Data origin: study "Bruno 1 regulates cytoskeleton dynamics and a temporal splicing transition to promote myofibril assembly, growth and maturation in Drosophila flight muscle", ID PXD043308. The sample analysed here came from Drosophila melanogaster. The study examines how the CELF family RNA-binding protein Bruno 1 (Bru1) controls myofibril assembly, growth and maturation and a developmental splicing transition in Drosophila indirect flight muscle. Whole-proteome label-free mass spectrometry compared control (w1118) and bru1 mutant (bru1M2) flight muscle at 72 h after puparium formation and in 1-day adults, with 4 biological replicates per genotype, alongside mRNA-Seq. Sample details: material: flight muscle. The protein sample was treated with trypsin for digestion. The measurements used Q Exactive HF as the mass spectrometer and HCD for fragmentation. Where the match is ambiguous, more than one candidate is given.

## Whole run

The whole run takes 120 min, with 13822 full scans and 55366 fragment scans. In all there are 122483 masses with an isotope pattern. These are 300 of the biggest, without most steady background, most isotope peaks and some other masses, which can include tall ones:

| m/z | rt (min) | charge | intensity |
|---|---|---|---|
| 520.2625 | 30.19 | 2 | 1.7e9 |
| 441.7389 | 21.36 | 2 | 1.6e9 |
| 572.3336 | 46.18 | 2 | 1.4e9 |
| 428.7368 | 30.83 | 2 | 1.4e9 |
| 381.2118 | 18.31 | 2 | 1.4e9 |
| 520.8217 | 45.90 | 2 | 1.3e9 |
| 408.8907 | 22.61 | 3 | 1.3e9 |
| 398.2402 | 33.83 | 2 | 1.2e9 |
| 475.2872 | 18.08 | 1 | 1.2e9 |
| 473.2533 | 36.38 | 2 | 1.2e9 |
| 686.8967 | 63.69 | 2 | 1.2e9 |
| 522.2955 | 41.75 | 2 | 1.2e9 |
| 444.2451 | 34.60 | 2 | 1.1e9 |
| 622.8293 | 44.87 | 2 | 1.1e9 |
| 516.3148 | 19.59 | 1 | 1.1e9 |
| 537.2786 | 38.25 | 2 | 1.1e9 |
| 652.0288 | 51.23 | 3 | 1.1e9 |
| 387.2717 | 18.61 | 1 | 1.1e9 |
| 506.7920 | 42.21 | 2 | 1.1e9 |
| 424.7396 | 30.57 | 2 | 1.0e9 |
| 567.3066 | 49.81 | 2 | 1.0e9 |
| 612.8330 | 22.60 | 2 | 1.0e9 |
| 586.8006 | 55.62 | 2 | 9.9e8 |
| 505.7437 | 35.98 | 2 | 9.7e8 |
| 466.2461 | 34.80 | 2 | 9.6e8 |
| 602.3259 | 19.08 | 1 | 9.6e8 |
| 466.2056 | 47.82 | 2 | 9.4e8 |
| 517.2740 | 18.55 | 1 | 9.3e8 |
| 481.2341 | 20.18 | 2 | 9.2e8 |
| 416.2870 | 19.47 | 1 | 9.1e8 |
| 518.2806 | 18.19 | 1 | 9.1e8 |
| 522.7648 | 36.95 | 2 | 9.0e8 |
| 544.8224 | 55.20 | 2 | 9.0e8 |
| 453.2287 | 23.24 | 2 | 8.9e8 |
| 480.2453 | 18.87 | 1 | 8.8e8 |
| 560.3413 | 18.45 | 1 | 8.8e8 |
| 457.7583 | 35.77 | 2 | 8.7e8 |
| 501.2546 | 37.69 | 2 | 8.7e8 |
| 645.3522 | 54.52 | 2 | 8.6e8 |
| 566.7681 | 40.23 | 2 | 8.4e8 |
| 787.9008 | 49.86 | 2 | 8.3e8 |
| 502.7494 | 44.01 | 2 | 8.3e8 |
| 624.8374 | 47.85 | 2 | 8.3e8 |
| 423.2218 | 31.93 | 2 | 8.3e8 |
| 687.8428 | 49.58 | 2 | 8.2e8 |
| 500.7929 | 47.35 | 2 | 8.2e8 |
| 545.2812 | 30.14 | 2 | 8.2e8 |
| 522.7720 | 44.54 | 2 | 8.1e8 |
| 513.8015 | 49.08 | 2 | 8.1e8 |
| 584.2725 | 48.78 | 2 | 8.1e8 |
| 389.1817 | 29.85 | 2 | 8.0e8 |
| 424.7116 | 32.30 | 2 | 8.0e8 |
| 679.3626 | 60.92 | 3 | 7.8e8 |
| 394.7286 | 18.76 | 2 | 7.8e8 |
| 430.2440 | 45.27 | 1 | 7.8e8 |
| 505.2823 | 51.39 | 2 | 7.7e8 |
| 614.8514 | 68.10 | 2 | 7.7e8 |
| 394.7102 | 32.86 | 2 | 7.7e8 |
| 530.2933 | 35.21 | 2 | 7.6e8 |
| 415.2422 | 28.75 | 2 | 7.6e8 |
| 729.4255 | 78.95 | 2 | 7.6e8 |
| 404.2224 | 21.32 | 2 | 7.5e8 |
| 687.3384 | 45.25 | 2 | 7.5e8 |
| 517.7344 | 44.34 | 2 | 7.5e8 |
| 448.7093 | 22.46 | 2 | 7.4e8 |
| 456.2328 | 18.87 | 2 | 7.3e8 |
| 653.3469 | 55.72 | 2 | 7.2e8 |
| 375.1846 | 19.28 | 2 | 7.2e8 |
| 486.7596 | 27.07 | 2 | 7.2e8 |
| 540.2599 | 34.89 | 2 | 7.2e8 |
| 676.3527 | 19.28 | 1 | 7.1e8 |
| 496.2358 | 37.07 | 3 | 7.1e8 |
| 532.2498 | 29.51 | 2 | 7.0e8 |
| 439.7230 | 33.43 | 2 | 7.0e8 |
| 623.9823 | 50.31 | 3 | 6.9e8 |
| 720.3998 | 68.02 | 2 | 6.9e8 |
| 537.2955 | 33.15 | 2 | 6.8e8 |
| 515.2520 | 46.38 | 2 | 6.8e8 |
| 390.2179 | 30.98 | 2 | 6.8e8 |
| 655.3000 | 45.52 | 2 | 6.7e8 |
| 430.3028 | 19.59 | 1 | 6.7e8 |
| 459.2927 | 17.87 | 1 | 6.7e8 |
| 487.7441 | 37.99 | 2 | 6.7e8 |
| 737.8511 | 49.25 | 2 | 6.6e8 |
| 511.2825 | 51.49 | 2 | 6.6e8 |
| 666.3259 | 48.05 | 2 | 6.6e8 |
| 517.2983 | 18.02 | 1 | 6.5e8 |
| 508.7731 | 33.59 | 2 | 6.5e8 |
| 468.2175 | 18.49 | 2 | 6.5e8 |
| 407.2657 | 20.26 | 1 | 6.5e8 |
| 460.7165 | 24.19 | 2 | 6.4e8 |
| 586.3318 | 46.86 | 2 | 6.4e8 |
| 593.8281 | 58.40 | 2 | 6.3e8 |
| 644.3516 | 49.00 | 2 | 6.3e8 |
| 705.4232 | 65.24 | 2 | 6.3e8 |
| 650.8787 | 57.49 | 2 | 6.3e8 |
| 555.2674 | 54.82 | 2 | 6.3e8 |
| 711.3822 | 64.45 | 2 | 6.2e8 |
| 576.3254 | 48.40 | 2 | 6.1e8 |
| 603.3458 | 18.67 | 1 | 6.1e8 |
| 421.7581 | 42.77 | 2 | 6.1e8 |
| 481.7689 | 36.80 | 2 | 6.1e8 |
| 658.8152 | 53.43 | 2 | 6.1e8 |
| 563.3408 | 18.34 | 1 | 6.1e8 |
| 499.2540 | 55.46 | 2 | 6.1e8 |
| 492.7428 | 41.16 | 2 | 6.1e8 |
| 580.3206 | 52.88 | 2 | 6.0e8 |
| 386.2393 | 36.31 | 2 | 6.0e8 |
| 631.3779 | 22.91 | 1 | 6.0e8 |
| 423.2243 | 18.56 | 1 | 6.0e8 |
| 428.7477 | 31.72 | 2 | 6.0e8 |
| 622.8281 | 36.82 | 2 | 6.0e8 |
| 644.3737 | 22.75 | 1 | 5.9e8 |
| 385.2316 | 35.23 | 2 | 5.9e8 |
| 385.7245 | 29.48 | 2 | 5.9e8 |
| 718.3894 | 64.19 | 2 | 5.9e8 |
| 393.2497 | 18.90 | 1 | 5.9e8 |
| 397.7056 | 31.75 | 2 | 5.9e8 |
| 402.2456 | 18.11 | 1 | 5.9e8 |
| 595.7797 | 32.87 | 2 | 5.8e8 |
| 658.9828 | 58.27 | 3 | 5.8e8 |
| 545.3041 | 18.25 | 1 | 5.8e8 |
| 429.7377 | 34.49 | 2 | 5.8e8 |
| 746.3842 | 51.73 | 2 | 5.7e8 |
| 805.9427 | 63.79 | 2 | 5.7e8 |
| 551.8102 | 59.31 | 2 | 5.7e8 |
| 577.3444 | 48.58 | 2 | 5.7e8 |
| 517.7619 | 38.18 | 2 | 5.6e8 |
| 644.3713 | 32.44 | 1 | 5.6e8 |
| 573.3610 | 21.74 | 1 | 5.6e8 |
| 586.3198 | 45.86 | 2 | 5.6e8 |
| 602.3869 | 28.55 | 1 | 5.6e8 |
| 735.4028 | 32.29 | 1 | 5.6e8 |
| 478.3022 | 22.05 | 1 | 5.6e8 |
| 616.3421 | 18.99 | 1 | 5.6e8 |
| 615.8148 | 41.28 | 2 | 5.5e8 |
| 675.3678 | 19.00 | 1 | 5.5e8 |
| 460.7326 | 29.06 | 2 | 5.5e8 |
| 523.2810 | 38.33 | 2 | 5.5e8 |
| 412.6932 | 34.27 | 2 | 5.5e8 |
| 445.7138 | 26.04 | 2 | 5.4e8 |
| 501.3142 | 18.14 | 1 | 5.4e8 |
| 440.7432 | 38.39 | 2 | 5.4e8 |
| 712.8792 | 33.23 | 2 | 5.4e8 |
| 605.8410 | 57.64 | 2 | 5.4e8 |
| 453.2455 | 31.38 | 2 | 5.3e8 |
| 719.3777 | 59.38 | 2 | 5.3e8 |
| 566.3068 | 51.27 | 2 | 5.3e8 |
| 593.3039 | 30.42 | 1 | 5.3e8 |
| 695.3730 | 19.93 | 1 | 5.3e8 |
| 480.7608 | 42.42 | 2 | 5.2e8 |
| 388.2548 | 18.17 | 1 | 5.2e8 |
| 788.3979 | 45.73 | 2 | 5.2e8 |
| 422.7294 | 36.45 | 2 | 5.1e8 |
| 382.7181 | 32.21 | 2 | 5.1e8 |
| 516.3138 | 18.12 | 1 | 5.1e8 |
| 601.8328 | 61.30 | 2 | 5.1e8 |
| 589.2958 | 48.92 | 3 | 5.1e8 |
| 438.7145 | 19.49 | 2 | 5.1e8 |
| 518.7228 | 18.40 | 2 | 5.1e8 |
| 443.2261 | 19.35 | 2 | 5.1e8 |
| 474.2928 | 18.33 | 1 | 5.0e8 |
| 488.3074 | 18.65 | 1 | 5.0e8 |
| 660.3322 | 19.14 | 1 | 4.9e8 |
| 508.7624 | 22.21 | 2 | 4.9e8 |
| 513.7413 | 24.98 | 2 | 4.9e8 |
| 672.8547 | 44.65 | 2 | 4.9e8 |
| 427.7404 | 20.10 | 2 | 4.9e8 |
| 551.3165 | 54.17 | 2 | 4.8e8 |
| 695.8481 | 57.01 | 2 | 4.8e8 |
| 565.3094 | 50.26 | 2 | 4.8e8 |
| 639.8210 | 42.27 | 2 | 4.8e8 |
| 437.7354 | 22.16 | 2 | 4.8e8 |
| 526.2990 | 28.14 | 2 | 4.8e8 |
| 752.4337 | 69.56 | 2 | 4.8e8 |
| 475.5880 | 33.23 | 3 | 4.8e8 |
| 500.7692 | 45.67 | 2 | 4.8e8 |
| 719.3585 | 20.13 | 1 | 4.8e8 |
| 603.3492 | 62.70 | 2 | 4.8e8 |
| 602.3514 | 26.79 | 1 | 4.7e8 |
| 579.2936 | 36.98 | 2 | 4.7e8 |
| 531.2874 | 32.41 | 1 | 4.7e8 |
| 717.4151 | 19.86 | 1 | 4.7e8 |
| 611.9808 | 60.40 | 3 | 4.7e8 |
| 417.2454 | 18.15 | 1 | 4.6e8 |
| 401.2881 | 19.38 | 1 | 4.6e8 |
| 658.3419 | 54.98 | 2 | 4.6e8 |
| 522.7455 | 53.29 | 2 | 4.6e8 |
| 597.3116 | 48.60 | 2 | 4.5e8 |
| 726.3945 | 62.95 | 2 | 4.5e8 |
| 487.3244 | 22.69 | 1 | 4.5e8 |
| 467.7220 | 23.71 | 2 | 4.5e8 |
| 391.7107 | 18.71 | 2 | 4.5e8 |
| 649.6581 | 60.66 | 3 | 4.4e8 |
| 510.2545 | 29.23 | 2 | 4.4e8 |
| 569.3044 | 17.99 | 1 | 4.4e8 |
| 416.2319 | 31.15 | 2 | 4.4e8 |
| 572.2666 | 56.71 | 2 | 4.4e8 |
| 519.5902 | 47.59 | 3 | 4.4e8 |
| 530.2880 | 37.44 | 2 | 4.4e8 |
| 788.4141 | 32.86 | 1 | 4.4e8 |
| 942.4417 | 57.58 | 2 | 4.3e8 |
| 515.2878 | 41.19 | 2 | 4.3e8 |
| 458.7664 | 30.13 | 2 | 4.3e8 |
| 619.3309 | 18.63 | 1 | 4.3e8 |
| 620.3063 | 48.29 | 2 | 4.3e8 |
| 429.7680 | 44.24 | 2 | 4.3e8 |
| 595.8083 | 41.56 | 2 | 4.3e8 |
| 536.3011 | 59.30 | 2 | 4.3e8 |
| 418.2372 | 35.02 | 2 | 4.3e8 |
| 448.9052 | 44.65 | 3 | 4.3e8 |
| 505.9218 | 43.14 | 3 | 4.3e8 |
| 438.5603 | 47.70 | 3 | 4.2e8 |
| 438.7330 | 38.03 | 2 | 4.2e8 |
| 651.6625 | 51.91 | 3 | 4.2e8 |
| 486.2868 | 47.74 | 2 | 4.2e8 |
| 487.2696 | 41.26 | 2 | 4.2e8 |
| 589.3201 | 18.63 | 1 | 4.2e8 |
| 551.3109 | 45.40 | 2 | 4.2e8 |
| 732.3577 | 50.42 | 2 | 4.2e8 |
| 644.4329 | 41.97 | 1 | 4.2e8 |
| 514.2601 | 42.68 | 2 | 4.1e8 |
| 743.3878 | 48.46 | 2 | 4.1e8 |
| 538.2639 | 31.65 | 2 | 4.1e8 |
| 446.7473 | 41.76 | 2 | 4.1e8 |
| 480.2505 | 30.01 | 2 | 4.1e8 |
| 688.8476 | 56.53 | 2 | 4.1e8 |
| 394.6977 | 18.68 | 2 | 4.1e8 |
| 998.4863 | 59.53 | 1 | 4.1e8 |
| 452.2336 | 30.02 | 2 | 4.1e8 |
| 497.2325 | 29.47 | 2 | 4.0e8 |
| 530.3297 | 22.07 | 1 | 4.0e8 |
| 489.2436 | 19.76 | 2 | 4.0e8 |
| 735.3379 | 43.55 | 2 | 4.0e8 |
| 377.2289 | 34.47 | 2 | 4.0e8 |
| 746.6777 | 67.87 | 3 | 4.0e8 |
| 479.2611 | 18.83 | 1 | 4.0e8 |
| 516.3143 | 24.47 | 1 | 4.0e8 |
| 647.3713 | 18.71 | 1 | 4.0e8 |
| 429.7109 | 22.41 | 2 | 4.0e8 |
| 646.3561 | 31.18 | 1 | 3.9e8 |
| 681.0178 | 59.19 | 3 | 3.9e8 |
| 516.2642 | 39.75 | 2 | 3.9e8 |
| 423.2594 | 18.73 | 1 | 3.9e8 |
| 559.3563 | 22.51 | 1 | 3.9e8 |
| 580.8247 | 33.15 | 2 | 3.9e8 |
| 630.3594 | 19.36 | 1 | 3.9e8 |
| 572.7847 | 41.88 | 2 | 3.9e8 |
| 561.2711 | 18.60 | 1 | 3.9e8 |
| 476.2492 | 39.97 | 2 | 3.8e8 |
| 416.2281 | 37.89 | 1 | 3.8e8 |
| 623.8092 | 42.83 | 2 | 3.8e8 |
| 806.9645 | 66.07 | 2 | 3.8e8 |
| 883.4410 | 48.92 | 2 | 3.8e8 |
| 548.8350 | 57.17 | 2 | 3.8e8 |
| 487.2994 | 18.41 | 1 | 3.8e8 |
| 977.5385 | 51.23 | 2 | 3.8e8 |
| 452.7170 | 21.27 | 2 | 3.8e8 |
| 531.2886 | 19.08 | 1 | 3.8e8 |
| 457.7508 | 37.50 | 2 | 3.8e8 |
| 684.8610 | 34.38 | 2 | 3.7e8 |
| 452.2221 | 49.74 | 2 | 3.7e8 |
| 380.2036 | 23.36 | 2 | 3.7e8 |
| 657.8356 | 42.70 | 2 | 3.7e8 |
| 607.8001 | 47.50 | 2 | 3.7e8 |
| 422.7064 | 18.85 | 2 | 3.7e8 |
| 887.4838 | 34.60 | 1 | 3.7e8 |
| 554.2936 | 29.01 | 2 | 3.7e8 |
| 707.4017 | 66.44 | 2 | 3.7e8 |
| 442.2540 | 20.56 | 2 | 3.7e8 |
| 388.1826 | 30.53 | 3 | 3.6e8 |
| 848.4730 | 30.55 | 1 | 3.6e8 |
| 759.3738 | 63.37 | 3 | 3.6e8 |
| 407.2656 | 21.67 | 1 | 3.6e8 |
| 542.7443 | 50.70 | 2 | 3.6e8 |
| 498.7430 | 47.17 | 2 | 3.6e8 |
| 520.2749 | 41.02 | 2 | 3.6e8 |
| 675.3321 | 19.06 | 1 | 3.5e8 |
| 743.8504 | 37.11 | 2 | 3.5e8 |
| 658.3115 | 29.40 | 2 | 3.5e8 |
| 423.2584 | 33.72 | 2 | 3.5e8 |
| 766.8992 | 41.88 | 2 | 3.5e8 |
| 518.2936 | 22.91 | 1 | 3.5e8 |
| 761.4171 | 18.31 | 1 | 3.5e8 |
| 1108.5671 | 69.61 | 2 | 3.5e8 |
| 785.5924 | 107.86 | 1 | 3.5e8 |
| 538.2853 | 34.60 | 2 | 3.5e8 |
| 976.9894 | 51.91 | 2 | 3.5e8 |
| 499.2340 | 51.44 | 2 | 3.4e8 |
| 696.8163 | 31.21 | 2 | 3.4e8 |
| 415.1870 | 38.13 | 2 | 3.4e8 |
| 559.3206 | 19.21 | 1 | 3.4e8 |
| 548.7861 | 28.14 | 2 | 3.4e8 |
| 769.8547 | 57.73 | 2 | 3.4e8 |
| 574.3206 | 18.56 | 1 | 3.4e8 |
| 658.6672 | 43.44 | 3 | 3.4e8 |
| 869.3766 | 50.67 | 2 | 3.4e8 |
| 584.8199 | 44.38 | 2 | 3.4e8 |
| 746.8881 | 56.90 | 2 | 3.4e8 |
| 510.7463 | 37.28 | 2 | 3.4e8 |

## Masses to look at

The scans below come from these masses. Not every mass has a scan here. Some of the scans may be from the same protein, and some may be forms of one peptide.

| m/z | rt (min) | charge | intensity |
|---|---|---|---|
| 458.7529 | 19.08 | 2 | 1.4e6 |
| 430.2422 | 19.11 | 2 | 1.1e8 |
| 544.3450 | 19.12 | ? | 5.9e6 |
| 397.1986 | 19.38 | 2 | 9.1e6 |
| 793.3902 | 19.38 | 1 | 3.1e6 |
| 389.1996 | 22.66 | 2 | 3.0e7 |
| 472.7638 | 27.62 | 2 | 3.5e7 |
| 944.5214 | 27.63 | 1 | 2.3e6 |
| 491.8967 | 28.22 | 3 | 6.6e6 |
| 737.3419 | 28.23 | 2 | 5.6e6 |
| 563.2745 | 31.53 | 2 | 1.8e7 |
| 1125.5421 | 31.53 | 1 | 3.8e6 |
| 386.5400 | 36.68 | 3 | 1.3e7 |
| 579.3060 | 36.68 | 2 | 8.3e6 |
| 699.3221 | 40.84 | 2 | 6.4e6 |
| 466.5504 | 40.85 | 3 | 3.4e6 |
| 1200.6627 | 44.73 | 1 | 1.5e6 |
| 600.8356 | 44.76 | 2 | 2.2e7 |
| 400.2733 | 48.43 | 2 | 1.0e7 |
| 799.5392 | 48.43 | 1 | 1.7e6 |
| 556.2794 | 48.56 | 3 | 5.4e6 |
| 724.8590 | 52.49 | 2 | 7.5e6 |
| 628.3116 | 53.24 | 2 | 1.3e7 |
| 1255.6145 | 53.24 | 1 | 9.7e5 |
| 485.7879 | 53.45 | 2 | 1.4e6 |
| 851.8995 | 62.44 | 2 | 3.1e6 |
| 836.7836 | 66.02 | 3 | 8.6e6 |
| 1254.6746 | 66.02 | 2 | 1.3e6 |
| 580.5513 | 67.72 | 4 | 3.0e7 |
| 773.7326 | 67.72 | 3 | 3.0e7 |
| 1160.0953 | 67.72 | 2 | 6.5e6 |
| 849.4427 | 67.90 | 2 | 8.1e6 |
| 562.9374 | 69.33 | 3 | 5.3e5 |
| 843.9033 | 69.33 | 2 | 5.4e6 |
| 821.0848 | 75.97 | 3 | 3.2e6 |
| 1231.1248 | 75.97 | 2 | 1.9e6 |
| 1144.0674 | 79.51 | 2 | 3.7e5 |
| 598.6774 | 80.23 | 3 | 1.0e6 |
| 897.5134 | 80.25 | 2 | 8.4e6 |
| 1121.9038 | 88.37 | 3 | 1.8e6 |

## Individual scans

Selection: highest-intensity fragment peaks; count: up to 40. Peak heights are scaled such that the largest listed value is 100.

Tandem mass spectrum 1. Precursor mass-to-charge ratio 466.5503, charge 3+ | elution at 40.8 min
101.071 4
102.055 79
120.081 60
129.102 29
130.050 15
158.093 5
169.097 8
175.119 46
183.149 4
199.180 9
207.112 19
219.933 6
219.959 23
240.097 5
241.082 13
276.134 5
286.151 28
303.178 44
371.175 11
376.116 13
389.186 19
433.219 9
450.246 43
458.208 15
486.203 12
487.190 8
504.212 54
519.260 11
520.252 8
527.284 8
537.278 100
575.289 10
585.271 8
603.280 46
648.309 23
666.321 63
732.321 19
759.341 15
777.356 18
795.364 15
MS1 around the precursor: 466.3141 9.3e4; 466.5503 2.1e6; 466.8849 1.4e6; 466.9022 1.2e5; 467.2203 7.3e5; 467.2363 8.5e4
Peaks accounted for: 101.071 immonium Q, 102.055 immonium E, 120.081 immonium F, 158.093 y1-NH3, 175.119 y1, 276.134 internal FQ, 286.151 y2-NH3, 303.178 y2, 371.175 b3-H2O, 376.116 internal MED, 389.186 b3, 433.219 y3-NH3, 450.246 y3, 486.203 b4-H2O, 487.190 b4-NH3, 504.212 b4, 520.252 y4-NH3, 537.278 y4, 575.289 a5, 585.271 b5-H2O, 603.280 b5, 648.309 y5-H2O, 666.321 y5, 732.321 b6, 777.356 y6-H2O, 795.364 y6
ID: KMEDVEESFQR
Reliability: 99%
Protein: Pyruvate carboxylase (Pcb, Q0E9E2)

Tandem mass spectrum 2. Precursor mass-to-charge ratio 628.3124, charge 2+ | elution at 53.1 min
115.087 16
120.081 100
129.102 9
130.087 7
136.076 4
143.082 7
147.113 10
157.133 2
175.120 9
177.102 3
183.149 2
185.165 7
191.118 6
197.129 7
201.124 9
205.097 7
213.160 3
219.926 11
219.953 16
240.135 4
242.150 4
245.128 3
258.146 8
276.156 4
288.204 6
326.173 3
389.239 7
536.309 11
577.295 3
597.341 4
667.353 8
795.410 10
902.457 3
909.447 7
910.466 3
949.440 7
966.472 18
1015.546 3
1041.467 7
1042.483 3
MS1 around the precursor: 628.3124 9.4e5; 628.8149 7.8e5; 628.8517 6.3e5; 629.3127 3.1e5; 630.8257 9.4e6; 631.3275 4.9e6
Peaks accounted for: 115.087 a2, 120.081 immonium F, 129.102 y1-H2O, 130.087 y1-NH3, 143.082 b2, 147.113 y1, 177.102 internal FG-CO, 205.097 internal FG, 258.146 y2-H2O, 276.156 y2, 389.239 y3, 536.309 y4, 667.353 y5, 795.410 y7, 909.447 y8, 949.440 y9-NH3, 966.472 y9
ID: AAFGNGAMFIEK
Reliability: 99%
Protein: Pyruvate carboxylase (Pcb, Q0E9E2)

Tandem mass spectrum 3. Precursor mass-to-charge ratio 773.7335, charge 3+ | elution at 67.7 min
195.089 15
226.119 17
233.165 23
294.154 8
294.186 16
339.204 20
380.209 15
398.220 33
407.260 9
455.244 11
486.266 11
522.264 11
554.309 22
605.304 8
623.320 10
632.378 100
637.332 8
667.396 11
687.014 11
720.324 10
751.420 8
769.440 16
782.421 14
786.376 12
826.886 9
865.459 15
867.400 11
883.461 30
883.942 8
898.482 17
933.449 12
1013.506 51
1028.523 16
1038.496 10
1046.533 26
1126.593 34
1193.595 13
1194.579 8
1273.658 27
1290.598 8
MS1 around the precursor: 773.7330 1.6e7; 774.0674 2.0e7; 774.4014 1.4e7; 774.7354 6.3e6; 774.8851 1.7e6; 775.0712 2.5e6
Peaks accounted for: 195.089 internal HG, 226.119 internal PQ, 233.165 a2, 294.186 y2, 339.204 internal PQL, 380.209 b3-H2O, 398.220 b3, 407.260 y3, 455.244 b4, 554.309 b5, 632.378 y5, 637.332 y10(2+), 667.396 b6, 687.014 y17(3+), 769.440 y6, 782.421 b7, 865.459 b8-H2O, 883.461 b8, 883.942 b15-H2O(2+), 898.482 y7, 1013.506 y8, 1028.523 b9-H2O, 1046.533 b9, 1126.593 y9, 1193.595 b10, 1273.658 y10
ID: FLHGVLDTYFIDEHPQLFK
Reliability: 99%
Protein: Pyruvate carboxylase (Pcb, Q0E9E2)

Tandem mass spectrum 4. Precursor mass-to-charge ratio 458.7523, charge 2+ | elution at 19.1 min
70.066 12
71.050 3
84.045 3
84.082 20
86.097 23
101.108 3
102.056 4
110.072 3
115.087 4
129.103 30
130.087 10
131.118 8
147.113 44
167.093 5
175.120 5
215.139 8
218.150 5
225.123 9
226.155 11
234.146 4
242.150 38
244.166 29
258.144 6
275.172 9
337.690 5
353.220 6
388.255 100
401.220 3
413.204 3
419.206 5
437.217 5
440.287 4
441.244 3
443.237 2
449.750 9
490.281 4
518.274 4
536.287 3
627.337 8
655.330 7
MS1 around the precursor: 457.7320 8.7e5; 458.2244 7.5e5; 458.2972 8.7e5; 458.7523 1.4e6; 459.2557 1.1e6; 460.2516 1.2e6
Peaks accounted for: 70.066 immonium P, 84.045 immonium E-H2O, 84.082 immonium K-NH3, 86.097 immonium L/I, 101.108 immonium K, 102.056 a1, 110.072 immonium H, 129.103 y1-H2O, 130.087 y1-NH3, 147.113 y1, 215.139 a2, 225.123 b2-H2O, 226.155 y2-H2O, 244.166 y2, 337.690 y5(2+), 419.206 b3-H2O, 437.217 b3, 449.750 parent-H2O(2+), 518.274 b4-H2O, 536.287 b4, 655.330 b5-H2O
ID: EIH[Carbamidomethyl]VHPK
Reliability: 75%
Protein: Pyruvate carboxylase (Pcb, Q0E9E2), if the peptide is right

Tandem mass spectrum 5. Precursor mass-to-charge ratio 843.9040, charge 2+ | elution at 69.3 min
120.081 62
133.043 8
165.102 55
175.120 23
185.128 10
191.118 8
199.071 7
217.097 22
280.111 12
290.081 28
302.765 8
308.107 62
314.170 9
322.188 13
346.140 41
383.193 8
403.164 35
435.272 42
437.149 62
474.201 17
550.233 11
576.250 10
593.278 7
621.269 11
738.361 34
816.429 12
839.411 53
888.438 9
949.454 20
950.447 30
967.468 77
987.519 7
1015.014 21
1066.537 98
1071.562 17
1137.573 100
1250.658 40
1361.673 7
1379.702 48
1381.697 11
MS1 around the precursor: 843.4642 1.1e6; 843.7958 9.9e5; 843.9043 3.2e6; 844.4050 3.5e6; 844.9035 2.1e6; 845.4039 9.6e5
Peaks accounted for: 120.081 immonium F, 133.043 immonium C(cam), 175.120 y1, 185.128 internal LA, 280.111 a2, 290.081 internal C[Carbamidomethyl]E, 308.107 b2, 314.170 internal ELA, 322.188 y2, 403.164 internal C[Carbamidomethyl]EL, 435.272 y3, 437.149 b3, 474.201 internal C[Carbamidomethyl]ELA, 550.233 b4, 593.278 a5, 621.269 b5, 738.361 y6, 839.411 y7, 949.454 b8, 950.447 y8-NH3, 967.468 y8, 1066.537 y9, 1137.573 y10, 1250.658 y11, 1379.702 y12
ID: FC[Carbamidomethyl]ELAVQTGMDIFR
Reliability: 99%
Protein: Pyruvate carboxylase (Pcb, Q0E9E2)

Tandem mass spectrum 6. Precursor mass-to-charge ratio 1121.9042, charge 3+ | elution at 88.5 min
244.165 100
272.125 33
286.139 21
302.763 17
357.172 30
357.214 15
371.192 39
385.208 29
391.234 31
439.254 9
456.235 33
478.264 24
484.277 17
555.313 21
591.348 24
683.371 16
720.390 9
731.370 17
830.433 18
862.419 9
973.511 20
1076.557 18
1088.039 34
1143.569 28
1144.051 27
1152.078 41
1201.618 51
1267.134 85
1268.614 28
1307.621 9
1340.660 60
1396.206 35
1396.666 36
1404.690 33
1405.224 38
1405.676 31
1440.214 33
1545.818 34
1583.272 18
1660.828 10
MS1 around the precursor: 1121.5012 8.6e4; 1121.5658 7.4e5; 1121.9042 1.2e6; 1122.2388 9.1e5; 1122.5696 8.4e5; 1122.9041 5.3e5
Peaks accounted for: 244.165 y2, 272.125 internal VGD, 286.139 internal GDL, 371.192 b4, 385.208 internal VGDL, 391.234 y3, 478.264 y4, 484.277 b5, 555.313 b6, 591.348 y5, 683.371 b7, 720.390 y6, 830.433 b8, 973.511 y17(2+), 1076.557 y9, 1088.039 y19(2+), 1143.569 y20-NH3(2+), 1152.078 y20(2+), 1201.618 y21(2+), 1267.134 y22(2+), 1340.660 y23(2+), 1404.690 y24(2+), 1440.214 y25(2+), 1545.818 y13, 1660.828 y14
ID: VVGDLAQFMVQNDLTADQVLERAEELSFPK as its M+1 isotope
Reliability: 99%
Protein: Pyruvate carboxylase (Pcb, Q0E9E2)

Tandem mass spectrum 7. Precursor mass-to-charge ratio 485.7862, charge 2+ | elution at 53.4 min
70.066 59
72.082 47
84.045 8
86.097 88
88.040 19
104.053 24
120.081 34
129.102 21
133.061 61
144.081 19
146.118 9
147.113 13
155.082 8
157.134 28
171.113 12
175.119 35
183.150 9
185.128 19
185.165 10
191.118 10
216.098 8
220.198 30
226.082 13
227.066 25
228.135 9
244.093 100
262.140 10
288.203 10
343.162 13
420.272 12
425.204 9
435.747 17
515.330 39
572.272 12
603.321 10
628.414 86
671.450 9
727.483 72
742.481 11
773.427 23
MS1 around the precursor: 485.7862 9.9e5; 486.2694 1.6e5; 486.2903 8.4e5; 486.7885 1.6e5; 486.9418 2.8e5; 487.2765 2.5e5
Peaks accounted for: 72.082 immonium V, 84.045 immonium Q-NH3, 86.097 immonium L/I, 88.040 a1, 175.119 y1, 216.098 a2, 226.082 b2-H2O, 227.066 b2-NH3, 228.135 internal QV, 244.093 b2, 288.203 y2, 343.162 b3, 515.330 y4, 628.414 y5, 727.483 y6
ID: DQVLNLIR
Reliability: 99%
Protein: Immediate early response 3-interacting protein 1 (Dmel\CG32069, Q9VTE1)

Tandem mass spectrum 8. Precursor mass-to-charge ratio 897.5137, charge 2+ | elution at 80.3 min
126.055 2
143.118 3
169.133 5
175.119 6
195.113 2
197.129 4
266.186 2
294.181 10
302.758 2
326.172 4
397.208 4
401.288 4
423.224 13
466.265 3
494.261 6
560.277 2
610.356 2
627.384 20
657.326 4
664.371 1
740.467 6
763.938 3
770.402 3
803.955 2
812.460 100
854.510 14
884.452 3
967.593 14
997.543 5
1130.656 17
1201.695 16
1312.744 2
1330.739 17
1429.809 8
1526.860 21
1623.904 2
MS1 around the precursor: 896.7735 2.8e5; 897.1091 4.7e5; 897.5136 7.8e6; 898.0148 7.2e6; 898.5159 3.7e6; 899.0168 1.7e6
Peaks accounted for: 143.118 a2, 169.133 internal PV-CO, 175.119 y1, 195.113 internal PP, 197.129 internal PV, 294.181 internal PPV, 326.172 internal PVE, 397.208 internal PVEA, 401.288 y3, 423.224 internal PPVE, 494.261 internal PPVEA, 560.277 internal PVEAY, 610.356 y5-NH3, 627.384 y5, 657.326 internal PPVEAY, 664.371 b7, 740.467 y6, 763.938 y13(2+), 803.955 y14-NH3(2+), 812.460 y14(2+), 854.510 y7, 967.593 y8, 1130.656 y9, 1201.695 y10, 1330.739 y11, 1429.809 y12, 1526.860 y13, 1623.904 y14
ID: GLPPVEAYLNIPELIR
Reliability: 99%
Protein: Pyruvate carboxylase (Pcb, Q0E9E2)

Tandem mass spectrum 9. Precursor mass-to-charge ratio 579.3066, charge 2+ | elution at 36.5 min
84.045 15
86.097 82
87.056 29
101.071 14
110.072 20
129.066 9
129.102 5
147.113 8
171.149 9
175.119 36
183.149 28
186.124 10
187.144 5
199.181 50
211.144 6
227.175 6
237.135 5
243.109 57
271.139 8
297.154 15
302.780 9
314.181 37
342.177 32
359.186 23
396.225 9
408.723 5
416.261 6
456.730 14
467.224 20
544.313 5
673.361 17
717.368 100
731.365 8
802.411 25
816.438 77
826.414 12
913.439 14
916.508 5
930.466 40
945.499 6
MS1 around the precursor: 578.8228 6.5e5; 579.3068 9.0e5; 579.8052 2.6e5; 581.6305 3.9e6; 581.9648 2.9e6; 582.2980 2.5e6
Peaks accounted for: 84.045 immonium E-H2O, 86.097 immonium L/I, 87.056 immonium N, 101.071 a2, 110.072 immonium H, 129.066 b2, 175.119 y1, 237.135 internal VH, 243.109 b3, 271.139 internal GNV, 314.181 a4, 342.177 b4, 359.186 y5(2+), 408.723 y6(2+), 467.224 y3, 717.368 y5, 816.438 y6
ID: AGNVVHLYER
Reliability: 99%
Protein: Pyruvate carboxylase (Pcb, Q0E9E2)

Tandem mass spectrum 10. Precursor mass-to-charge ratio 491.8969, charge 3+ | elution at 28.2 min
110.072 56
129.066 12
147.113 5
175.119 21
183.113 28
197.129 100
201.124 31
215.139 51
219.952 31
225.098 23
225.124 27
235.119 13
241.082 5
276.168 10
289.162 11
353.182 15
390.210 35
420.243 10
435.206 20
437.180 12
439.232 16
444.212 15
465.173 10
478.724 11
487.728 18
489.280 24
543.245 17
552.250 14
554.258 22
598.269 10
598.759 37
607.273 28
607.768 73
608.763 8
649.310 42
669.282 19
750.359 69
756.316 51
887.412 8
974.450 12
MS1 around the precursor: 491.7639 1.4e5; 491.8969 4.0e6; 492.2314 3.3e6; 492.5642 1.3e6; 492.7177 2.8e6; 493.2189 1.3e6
Peaks accounted for: 110.072 immonium H, 175.119 y1, 183.113 internal VT-H2O, 201.124 internal VT, 215.139 a2, 225.098 internal SH, 225.124 b2-H2O, 289.162 y2, 353.182 b3-H2O, 390.210 y3, 435.206 y7-H2O(2+), 444.212 y7(2+), 478.724 y8-H2O(2+), 487.728 y8(2+), 489.280 y4, 543.245 y9-H2O(2+), 552.250 y9(2+), 607.273 y10-H2O(2+), 607.768 y10-NH3(2+), 649.310 y5, 750.359 y6, 887.412 y7, 974.450 y8
ID: ELQESHTC[Carbamidomethyl]VTNR
Reliability: 99%
Protein: Pyruvate carboxylase (Pcb, Q0E9E2)
Further peaks fit a co-eluting peptide: EVSDDYTR [z=2] - 276.168 y2, 439.232 y3, 554.258 y4, 669.282 y5, 756.316 y6

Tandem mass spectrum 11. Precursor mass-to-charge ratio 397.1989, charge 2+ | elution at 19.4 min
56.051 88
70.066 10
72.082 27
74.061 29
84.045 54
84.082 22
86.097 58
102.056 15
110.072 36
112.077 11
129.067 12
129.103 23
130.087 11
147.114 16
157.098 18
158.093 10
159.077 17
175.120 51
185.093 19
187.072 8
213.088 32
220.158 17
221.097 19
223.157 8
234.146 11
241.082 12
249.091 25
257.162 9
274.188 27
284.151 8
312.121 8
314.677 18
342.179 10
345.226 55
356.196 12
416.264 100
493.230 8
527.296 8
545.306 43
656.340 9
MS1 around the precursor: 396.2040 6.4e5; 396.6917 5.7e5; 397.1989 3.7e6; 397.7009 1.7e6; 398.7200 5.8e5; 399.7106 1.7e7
Peaks accounted for: 72.082 immonium V, 74.061 immonium T, 84.045 immonium E-H2O, 102.056 immonium E, 158.093 y1-NH3, 175.120 y1, 185.093 b2-CH4SO, 221.097 a2, 249.091 b2, 257.162 y2-NH3, 274.188 y2, 314.677 y6-H2O(2+), 345.226 y3, 416.264 y4, 527.296 y5-H2O, 545.306 y5
ID: M[Oxidation]TEAAVR
Reliability: 99%
Protein: Pyruvate carboxylase (Pcb, Q0E9E2)

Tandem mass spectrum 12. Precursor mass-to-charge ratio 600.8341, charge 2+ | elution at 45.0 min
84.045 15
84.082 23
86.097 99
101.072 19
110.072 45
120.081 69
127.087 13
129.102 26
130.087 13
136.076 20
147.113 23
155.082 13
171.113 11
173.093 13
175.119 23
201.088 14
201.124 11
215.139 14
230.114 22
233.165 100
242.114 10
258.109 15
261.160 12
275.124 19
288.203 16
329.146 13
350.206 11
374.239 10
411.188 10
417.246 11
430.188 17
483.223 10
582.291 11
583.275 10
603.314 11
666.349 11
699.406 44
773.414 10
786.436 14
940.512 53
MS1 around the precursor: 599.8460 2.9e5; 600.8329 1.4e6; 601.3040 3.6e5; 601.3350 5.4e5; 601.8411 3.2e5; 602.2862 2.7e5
Peaks accounted for: 84.045 immonium E-H2O, 84.082 immonium K-NH3, 86.097 immonium L/I, 101.072 immonium Q, 120.081 immonium F, 127.087 internal GP-CO, 129.102 y1-H2O, 130.087 y1-NH3, 147.113 y1, 155.082 internal GP, 171.113 internal IG, 233.165 a2, 242.114 internal GPS, 261.160 b2, 350.206 y6(2+), 374.239 y3, 411.188 internal PSPE, 699.406 y6, 786.436 y7, 940.512 y9
ID: FIGPSPEVVQK
Reliability: 99%
Protein: Pyruvate carboxylase (Pcb, Q0E9E2)

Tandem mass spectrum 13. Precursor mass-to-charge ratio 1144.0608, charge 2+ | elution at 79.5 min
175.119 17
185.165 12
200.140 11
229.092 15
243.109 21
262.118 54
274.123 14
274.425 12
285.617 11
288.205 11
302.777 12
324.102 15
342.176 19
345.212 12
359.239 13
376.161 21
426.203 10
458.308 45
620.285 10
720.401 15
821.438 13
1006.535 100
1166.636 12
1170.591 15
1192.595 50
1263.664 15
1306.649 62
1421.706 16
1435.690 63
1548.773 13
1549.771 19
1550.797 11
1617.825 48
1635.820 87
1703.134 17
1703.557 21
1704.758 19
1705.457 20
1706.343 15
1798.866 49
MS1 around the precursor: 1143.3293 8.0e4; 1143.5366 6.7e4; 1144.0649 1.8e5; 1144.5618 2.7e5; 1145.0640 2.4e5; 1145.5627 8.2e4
Peaks accounted for: 175.119 y1, 229.092 internal NN, 262.118 b2, 288.205 y2, 342.176 internal NNL, 359.239 y3, 376.161 b3, 458.308 y4, 720.401 y6, 821.438 y7, 1006.535 y10, 1192.595 y11, 1306.649 y12, 1435.690 y13, 1548.773 y14, 1549.771 y14 isotope, 1635.820 y15, 1798.866 y16
ID: FNNLYSLENWGGATFDVALR
Reliability: 99%
Protein: Pyruvate carboxylase (Pcb, Q0E9E2)

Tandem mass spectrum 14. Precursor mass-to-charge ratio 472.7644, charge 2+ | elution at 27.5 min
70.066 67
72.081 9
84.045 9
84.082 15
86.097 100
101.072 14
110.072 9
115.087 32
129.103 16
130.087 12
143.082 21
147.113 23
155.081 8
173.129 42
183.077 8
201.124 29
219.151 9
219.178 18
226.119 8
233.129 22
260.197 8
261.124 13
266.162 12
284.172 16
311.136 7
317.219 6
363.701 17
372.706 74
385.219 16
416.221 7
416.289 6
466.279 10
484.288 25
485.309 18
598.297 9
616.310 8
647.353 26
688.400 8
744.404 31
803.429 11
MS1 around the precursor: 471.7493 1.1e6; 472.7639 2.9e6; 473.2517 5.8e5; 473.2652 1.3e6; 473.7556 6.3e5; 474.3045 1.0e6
Peaks accounted for: 70.066 immonium P, 72.081 immonium V, 84.082 immonium K-NH3, 86.097 immonium L/I, 110.072 immonium H, 129.103 y1-H2O, 130.087 y1-NH3, 147.113 y1, 173.129 a2, 201.124 b2, 233.129 internal PY-CO, 261.124 internal PY, 266.162 y2-H2O, 284.172 y2, 363.701 y6-H2O(2+), 372.706 y6(2+), 385.219 y3, 416.221 y7(2+), 466.279 y4-H2O, 484.288 y4, 598.297 internal PYVTH, 647.353 y5, 744.404 y6
ID: ISPYVTHK
Reliability: 99%
Protein: Pyruvate carboxylase (Pcb, Q0E9E2)

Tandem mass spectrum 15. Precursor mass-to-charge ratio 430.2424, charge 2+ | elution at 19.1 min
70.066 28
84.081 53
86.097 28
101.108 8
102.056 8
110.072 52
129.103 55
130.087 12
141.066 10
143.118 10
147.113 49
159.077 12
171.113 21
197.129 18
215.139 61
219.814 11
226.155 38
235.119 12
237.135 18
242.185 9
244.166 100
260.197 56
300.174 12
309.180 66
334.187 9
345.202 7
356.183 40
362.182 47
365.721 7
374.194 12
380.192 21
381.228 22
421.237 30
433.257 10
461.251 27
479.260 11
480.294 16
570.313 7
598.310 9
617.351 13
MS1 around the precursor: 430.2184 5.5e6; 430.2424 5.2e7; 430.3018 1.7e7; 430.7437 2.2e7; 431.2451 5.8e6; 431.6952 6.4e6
Peaks accounted for: 70.066 immonium P, 84.081 immonium K-NH3, 86.097 immonium L/I, 101.108 immonium K, 102.056 a1, 110.072 immonium H, 129.103 y1-H2O, 130.087 y1-NH3, 147.113 y1, 215.139 a2, 226.155 y2-H2O, 235.119 internal HP, 237.135 internal HV, 244.166 y2, 309.180 y5(2+), 334.187 internal VHP, 362.182 b3-H2O, 365.721 y6(2+), 374.194 internal HVH, 380.192 b3, 381.228 y3, 421.237 parent-H2O(2+), 461.251 b4-H2O, 479.260 b4, 480.294 y4, 598.310 b5-H2O, 617.351 y5
ID: EIHVHPK
Reliability: 99%
Protein: Pyruvate carboxylase (Pcb, Q0E9E2)

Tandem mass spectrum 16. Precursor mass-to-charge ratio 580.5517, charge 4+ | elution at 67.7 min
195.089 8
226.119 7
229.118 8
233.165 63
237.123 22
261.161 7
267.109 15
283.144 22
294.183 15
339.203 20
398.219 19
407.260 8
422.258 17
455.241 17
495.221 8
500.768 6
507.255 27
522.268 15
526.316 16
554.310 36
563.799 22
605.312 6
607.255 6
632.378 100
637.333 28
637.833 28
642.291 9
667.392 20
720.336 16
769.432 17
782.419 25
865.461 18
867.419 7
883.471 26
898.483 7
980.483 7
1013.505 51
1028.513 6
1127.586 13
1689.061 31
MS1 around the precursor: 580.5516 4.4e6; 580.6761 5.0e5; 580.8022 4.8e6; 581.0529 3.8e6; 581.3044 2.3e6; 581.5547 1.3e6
The same neutral mass as scan 3, at another charge and at about the same time. Recurring here: scan 3's b8, y2, y3, y5, y6, y7, y8 and y10(2+).
Peaks accounted for: 195.089 internal HG, 226.119 internal PQ, 229.118 internal LD, 233.165 a2, 261.161 b2, 267.109 internal EH, 294.183 y2, 339.203 internal PQL, 398.219 b3, 407.260 y3, 455.241 b4, 495.221 internal IDEH, 507.255 y8(2+), 526.316 a5, 554.310 b5, 563.799 y9(2+), 632.378 y5, 637.333 y10(2+), 637.833 y10(2+) isotope, 667.392 b6, 769.432 y6, 782.419 b7, 865.461 b8-H2O, 883.471 b8, 898.483 y7, 1013.505 y8, 1028.513 b9-H2O
ID: FLHGVLDTYFIDEHPQLFK
Reliability: 99%
Protein: Pyruvate carboxylase (Pcb, Q0E9E2)

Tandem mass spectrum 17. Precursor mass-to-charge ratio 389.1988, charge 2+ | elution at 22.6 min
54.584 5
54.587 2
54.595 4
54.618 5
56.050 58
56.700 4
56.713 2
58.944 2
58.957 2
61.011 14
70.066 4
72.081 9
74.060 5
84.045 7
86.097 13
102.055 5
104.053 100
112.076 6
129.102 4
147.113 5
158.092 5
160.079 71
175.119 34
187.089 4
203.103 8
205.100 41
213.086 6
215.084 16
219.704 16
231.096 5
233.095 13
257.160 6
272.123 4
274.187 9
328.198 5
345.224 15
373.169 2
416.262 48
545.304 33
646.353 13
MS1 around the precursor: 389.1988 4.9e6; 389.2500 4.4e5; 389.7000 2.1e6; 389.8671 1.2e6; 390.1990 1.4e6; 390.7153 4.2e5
Relative to scan 11, this peptide measures about 16.00 Da lighter. The peaks in common include that scan's y1, y2, y3, y4 and y5. Moved by the same mass: that scan's b2 to 233.095.
Peaks accounted for: 72.081 immonium V, 74.060 immonium T, 84.045 immonium E-H2O, 102.055 immonium E, 104.053 immonium M, 158.092 y1-NH3, 175.119 y1, 203.103 internal TE-CO, 205.100 a2, 213.086 internal TE-H2O, 215.084 b2-H2O, 231.096 internal TE, 233.095 b2, 257.160 y2-NH3, 272.123 internal EAA, 274.187 y2, 328.198 y3-NH3, 345.224 y3, 373.169 internal TEAA, 416.262 y4, 545.304 y5, 646.353 y6
ID: MTEAAVR
Reliability: 99%
Protein: Pyruvate carboxylase (Pcb, Q0E9E2)

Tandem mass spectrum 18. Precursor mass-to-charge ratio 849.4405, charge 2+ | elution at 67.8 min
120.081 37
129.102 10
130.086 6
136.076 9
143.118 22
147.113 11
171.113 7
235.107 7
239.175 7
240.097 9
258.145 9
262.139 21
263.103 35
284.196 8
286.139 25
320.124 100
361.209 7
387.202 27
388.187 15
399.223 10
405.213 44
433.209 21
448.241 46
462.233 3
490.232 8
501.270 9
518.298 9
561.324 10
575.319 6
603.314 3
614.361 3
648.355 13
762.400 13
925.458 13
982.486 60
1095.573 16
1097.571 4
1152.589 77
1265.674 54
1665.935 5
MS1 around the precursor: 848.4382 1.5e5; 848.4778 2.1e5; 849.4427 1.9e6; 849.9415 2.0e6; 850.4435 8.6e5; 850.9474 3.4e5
Peaks accounted for: 120.081 immonium F, 129.102 y1-H2O, 130.086 y1-NH3, 136.076 immonium Y, 143.118 internal GI-CO, 147.113 y1, 171.113 internal GI, 235.107 a2, 262.139 y2, 263.103 b2, 284.196 internal GIL, 286.139 internal DGI, 320.124 b3, 361.209 y3, 399.223 internal DGIL, 405.213 a4, 433.209 b4, 448.241 y4, 561.324 y5, 575.319 a6, 603.314 b6, 648.355 y6, 762.400 y7, 925.458 y8, 982.486 y9, 1095.573 y10, 1152.589 y11, 1265.674 y12
ID: FDGILGLGYNSISVDK
Reliability: 99%
Protein: Cathepsin D (cathD, Q7K485)

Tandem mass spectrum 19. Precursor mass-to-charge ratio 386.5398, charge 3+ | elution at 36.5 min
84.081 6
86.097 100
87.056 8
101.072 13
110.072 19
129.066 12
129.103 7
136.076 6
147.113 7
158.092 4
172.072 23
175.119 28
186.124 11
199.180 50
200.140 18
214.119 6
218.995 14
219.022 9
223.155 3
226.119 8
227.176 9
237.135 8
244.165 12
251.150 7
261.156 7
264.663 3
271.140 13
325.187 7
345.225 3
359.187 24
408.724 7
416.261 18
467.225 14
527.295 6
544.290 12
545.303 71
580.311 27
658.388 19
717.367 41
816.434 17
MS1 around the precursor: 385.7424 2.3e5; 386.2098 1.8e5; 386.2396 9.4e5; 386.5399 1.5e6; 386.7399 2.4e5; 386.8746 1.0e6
Same neutral mass as scan 9, at another charge and at about the same time. Shared peaks include that scan's b2, y1, y3, y5, y5(2+), y6 and y6(2+).
Peaks accounted for: 86.097 immonium L/I, 87.056 immonium N, 101.072 a2, 110.072 immonium H, 129.066 b2, 136.076 immonium Y, 158.092 y1-NH3, 172.072 internal GN, 175.119 y1, 186.124 internal NV-CO, 214.119 internal NV, 223.155 internal HL-CO, 237.135 internal VH, 251.150 internal HL, 271.140 internal GNV, 359.187 y5(2+), 408.724 y6(2+), 467.225 y3, 580.311 y4, 717.367 y5, 816.434 y6
ID: AGNVVHLYER
Reliability: 99%
Protein: Pyruvate carboxylase (Pcb, Q0E9E2)
Further peaks fit a co-eluting peptide: IIEAGLR [z=2] - 227.176 b2, 345.225 y3, 416.261 y4, 545.303 y5, 658.388 y6

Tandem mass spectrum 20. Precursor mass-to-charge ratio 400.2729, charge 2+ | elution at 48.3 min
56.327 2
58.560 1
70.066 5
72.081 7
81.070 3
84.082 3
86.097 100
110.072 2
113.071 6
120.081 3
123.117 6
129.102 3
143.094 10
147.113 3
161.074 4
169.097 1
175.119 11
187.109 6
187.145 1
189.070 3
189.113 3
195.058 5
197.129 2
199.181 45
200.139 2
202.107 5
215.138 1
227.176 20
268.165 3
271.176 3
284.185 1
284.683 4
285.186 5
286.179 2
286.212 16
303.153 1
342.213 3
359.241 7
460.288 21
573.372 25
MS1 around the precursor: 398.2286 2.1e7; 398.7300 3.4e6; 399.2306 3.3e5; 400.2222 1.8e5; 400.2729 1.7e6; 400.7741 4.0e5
Peaks accounted for: 86.097 immonium L/I, 175.119 y1, 187.145 internal IT-CO, 197.129 internal IT-H2O, 199.181 a2, 215.138 internal IT, 227.176 b2, 268.165 internal ITA-H2O, 271.176 y2-NH3, 286.179 internal ITA, 342.213 y3-NH3, 359.241 y3, 460.288 y4, 573.372 y5
ID: LLITAIR
Reliability: 95%
Protein: Pyruvate carboxylase (Pcb, Q0E9E2)

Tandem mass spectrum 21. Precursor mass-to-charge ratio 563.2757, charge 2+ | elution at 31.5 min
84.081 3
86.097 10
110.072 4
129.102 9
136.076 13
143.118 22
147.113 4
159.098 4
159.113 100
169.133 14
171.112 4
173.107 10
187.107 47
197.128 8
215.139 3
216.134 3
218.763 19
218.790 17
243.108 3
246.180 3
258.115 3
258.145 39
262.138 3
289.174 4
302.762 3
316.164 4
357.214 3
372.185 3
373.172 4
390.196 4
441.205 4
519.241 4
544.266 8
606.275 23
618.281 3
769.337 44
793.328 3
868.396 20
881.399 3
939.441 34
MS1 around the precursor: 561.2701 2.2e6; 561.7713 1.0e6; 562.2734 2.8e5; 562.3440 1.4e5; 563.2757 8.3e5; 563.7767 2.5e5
Peaks accounted for: 84.081 immonium K-NH3, 129.102 y1-H2O, 136.076 immonium Y, 143.118 internal VA-CO, 147.113 y1, 159.113 a2, 171.112 internal VA, 187.107 b2, 258.145 b3, 262.138 y2, 357.214 b4, 372.185 y3-H2O, 373.172 y3-NH3, 390.196 y3, 519.241 y4, 606.275 y5, 769.337 y6, 868.396 y7, 939.441 y8
ID: SVAVYSEQDK
Reliability: 99%
Protein: Pyruvate carboxylase (Pcb, Q0E9E2)

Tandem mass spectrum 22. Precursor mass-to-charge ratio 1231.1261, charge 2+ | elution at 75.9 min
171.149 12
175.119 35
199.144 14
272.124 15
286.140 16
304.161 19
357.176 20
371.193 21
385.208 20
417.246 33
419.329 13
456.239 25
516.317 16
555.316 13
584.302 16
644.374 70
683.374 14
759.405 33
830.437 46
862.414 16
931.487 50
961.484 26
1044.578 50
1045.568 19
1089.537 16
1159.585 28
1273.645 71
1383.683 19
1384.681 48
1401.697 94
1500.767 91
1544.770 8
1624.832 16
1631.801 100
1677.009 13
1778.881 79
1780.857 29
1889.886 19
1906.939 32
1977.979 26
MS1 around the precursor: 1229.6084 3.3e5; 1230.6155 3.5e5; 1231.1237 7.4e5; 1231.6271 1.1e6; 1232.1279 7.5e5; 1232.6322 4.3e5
Peaks accounted for: 171.149 a2, 175.119 y1, 199.144 b2, 272.124 internal VGD, 286.140 internal GDL, 304.161 y2, 357.176 internal GDLA, 371.193 b4, 385.208 internal VGDL, 417.246 y3, 516.317 y4, 555.316 b6, 644.374 y5, 683.374 b7, 759.405 y6, 830.437 b8, 931.487 y8, 961.484 b9, 1044.578 y9, 1159.585 y10, 1273.645 y11, 1383.683 y12-H2O, 1384.681 y12-NH3, 1401.697 y12, 1500.767 y13, 1631.801 b15, 1778.881 y15, 1889.886 y16-NH3, 1906.939 y16, 1977.979 y17
ID: VVGDLAQFMVQNDLTADQVLER
Reliability: 99%
Protein: Pyruvate carboxylase (Pcb, Q0E9E2)

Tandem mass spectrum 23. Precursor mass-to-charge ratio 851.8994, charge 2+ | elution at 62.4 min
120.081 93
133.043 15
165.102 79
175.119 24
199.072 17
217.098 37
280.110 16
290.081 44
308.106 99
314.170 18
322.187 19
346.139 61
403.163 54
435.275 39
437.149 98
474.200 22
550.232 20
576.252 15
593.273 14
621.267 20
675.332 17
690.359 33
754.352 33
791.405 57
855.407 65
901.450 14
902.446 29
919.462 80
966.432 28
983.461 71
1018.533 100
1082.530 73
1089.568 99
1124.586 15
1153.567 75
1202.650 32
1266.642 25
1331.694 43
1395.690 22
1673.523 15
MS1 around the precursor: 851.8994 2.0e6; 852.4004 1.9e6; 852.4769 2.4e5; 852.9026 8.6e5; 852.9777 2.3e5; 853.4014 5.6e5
Relative to scan 5, this peptide measures about 15.99 Da heavier. Recurring here: scan 5's b2, b3, b4, b5, y1, y2 and y3. Shifted by that mass: that scan's y6 to 754.352, y7 to 855.407, y8 to 983.461, y9 to 1082.530, y10 to 1153.567.
Peaks accounted for: 120.081 immonium F, 133.043 immonium C(cam), 175.119 y1, 280.110 a2, 290.081 internal C[Carbamidomethyl]E, 308.106 b2, 314.170 internal ELA, 322.187 y2, 403.163 internal C[Carbamidomethyl]EL, 435.275 y3, 437.149 b3, 474.200 internal C[Carbamidomethyl]ELA, 550.232 b4, 593.273 a5, 621.267 b5, 690.359 y6-CH4SO, 754.352 y6, 791.405 y7-CH4SO, 855.407 y7, 919.462 y8-CH4SO, 966.432 y8-NH3, 983.461 y8, 1018.533 y9-CH4SO, 1082.530 y9, 1089.568 y10-CH4SO, 1153.567 y10, 1202.650 y11-CH4SO, 1266.642 y11, 1331.694 y12-CH4SO, 1395.690 y12
ID: FC[Carbamidomethyl]ELAVQTGM[Oxidation]DIFR
Reliability: 99%
Protein: Pyruvate carboxylase (Pcb, Q0E9E2)

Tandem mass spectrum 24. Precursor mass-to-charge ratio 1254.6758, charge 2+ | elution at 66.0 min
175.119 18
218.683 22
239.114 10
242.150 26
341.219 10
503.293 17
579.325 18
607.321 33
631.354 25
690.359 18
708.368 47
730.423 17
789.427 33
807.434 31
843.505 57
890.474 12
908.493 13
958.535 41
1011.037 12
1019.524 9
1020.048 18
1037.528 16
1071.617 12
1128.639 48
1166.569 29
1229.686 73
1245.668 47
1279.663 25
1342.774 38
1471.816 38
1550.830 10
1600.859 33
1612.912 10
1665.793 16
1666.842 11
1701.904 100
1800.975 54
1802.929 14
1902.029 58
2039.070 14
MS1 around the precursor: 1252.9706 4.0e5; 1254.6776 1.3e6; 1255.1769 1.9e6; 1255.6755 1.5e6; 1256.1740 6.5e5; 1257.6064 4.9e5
Peaks accounted for: 175.119 y1, 239.114 internal HT, 242.150 b2, 341.219 b3, 503.293 y4, 579.325 a5, 607.321 b5, 631.354 y5, 690.359 b6-H2O, 708.368 b6, 730.423 y6, 789.427 b7-H2O, 807.434 b7, 843.505 y7, 890.474 b8-H2O, 908.493 b8, 958.535 y8, 1011.037 y18-H2O(2+), 1019.524 b9-H2O, 1020.048 y18(2+), 1037.528 b9, 1071.617 y9, 1128.639 y10, 1166.569 b10, 1229.686 y11, 1245.668 parent-H2O(2+), 1279.663 b11, 1342.774 y12, 1471.816 y13, 1600.859 y14, 1701.904 y15, 1800.975 y16, 1902.029 y17, 2039.070 y18
ID: LQVEHTVTEEITGIDLVQSQIR
Reliability: 99%
Protein: Pyruvate carboxylase (Pcb, Q0E9E2)

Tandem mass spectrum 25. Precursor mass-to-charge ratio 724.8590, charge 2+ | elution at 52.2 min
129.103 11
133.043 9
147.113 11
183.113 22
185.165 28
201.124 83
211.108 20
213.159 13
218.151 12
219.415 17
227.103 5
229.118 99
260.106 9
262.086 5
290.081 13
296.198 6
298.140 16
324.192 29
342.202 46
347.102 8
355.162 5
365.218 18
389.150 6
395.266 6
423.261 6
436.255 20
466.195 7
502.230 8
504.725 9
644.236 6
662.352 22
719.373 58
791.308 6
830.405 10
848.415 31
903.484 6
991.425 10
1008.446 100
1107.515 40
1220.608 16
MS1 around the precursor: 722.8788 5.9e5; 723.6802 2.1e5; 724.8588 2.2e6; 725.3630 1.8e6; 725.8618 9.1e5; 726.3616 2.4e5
Peaks accounted for: 129.103 y1-H2O, 133.043 immonium C(cam), 147.113 y1, 185.165 internal VL-CO, 201.124 a2, 211.108 b2-H2O, 213.159 internal VL, 218.151 y2, 227.103 internal PE, 229.118 b2, 260.106 internal VC[Carbamidomethyl], 262.086 internal C[Carbamidomethyl]E-CO, 290.081 internal C[Carbamidomethyl]E, 298.140 internal PEA, 324.192 b3-H2O, 342.202 b3, 347.102 internal C[Carbamidomethyl]EG, 355.162 internal GPEA, 365.218 y3, 389.150 internal VC[Carbamidomethyl]E, 423.261 b4-H2O, 436.255 y4, 502.230 internal LVC[Carbamidomethyl]E, 504.725 y9(2+), 662.352 y6, 719.373 y7, 830.405 y8-H2O, 848.415 y8, 991.425 y9-NH3, 1008.446 y9, 1107.515 y10, 1220.608 y11
ID: EVLVC[Carbamidomethyl]EGPEAFAK
Reliability: 99%
Protein: Pyruvate carboxylase (Pcb, Q0E9E2)

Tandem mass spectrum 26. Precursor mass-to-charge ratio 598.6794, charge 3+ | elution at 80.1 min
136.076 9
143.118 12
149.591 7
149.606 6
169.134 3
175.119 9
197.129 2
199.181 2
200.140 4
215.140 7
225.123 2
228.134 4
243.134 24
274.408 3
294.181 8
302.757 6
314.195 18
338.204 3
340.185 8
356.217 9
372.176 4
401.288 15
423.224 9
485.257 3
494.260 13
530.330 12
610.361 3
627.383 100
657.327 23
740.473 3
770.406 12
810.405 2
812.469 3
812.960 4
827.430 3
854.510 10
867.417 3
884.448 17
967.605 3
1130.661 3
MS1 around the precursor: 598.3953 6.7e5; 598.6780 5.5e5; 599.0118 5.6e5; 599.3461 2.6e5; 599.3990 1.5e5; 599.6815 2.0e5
Same neutral mass as scan 8, in a different charge state and at about the same time. Shared peaks include scan 8's y1, y3, y5, y6, y7, y8 and y9.
Peaks accounted for: 136.076 immonium Y, 143.118 a2, 169.134 internal PV-CO, 175.119 y1, 197.129 internal PV, 200.140 internal LN-CO, 215.140 internal EL-CO, 225.123 internal EL-H2O, 228.134 internal LN, 243.134 internal EL, 294.181 internal PPV, 314.195 y5(2+), 340.185 internal IPE, 356.217 internal ELI, 401.288 y3, 423.224 internal PPVE, 494.260 internal PPVEA, 530.330 y4, 610.361 y5-NH3, 627.383 y5, 657.327 internal PPVEAY, 740.473 y6, 827.430 b8, 854.510 y7, 967.605 y8, 1130.661 y9
ID: GLPPVEAYLNIPELIR
Reliability: 99%
Protein: Pyruvate carboxylase (Pcb, Q0E9E2)

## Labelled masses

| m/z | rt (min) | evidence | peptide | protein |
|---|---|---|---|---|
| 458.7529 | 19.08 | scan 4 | EIH[Carbamidomethyl]VHPK (uncertain) | Pcb, if the peptide is right |
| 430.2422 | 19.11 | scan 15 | EIHVHPK | Pcb |
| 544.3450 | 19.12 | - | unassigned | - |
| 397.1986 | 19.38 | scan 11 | M[Oxidation]TEAAVR | Pcb |
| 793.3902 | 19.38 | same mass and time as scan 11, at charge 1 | M[Oxidation]TEAAVR | Pcb |
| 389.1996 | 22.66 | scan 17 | MTEAAVR | Pcb |
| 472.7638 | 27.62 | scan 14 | ISPYVTHK | Pcb |
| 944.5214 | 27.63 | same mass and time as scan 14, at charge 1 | ISPYVTHK | Pcb |
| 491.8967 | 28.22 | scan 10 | ELQESHTC[Carbamidomethyl]VTNR | Pcb |
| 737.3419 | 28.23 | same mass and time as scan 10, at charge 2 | ELQESHTC[Carbamidomethyl]VTNR | Pcb |
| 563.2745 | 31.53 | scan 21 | SVAVYSEQDK | Pcb |
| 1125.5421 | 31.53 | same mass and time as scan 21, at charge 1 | SVAVYSEQDK | Pcb |
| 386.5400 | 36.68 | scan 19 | AGNVVHLYER | Pcb |
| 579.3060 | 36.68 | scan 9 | AGNVVHLYER | Pcb |
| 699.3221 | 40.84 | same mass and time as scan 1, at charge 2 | KMEDVEESFQR | Pcb |
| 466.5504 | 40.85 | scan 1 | KMEDVEESFQR | Pcb |
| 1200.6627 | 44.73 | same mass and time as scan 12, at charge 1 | FIGPSPEVVQK | Pcb |
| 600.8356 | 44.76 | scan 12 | FIGPSPEVVQK | Pcb |
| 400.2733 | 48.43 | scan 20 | LLITAIR | Pcb |
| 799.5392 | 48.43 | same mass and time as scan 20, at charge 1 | LLITAIR | Pcb |
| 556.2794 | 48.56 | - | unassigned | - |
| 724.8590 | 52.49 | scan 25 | EVLVC[Carbamidomethyl]EGPEAFAK | Pcb |
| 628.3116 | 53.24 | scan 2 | AAFGNGAMFIEK | Pcb |
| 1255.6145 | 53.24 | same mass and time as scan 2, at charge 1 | AAFGNGAMFIEK | Pcb |
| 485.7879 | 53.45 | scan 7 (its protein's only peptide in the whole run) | DQVLNLIR | Immediate early response 3-interacting protein 1 (Q9VTE1) (rests on one peptide) |
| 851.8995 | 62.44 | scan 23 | FC[Carbamidomethyl]ELAVQTGM[Oxidation]DIFR | Pcb |
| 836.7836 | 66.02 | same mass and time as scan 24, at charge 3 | LQVEHTVTEEITGIDLVQSQIR | Pcb |
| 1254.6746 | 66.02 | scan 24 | LQVEHTVTEEITGIDLVQSQIR | Pcb |
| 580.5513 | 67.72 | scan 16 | FLHGVLDTYFIDEHPQLFK | Pcb |
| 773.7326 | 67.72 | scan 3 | FLHGVLDTYFIDEHPQLFK | Pcb |
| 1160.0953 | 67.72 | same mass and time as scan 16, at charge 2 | FLHGVLDTYFIDEHPQLFK | Pcb |
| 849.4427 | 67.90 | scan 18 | FDGILGLGYNSISVDK | cathD |
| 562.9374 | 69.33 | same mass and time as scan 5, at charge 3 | FC[Carbamidomethyl]ELAVQTGMDIFR | Pcb |
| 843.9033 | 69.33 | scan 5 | FC[Carbamidomethyl]ELAVQTGMDIFR | Pcb |
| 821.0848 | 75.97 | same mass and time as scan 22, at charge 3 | VVGDLAQFMVQNDLTADQVLER | Pcb |
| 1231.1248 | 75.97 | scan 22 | VVGDLAQFMVQNDLTADQVLER | Pcb |
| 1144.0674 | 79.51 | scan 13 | FNNLYSLENWGGATFDVALR | Pcb |
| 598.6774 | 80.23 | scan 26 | GLPPVEAYLNIPELIR | Pcb |
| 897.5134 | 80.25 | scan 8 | GLPPVEAYLNIPELIR | Pcb |
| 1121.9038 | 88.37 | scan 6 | VVGDLAQFMVQNDLTADQVLERAEELSFPK as its M+1 isotope | Pcb |

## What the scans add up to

- Scans 1, 2, 3, 5, 6, 8, 9, 10, 11, 12, 13, 14, 15, 16, 17, 19, 20, 21, 22, 23, 24, 25 and 26: 18 peptides of Pyruvate carboxylase (Pcb, Q0E9E2). These scans cover residues 65-74, 91-106, 140-150, 211-221, 228-239, 256-265, 293-299, 331-352, 473-491, 562-574, 609-636, 681-694, 773-779, 932-961, 1012-1023 and 1116-1122 of its 1197 residues. Scan 4 may belong here too.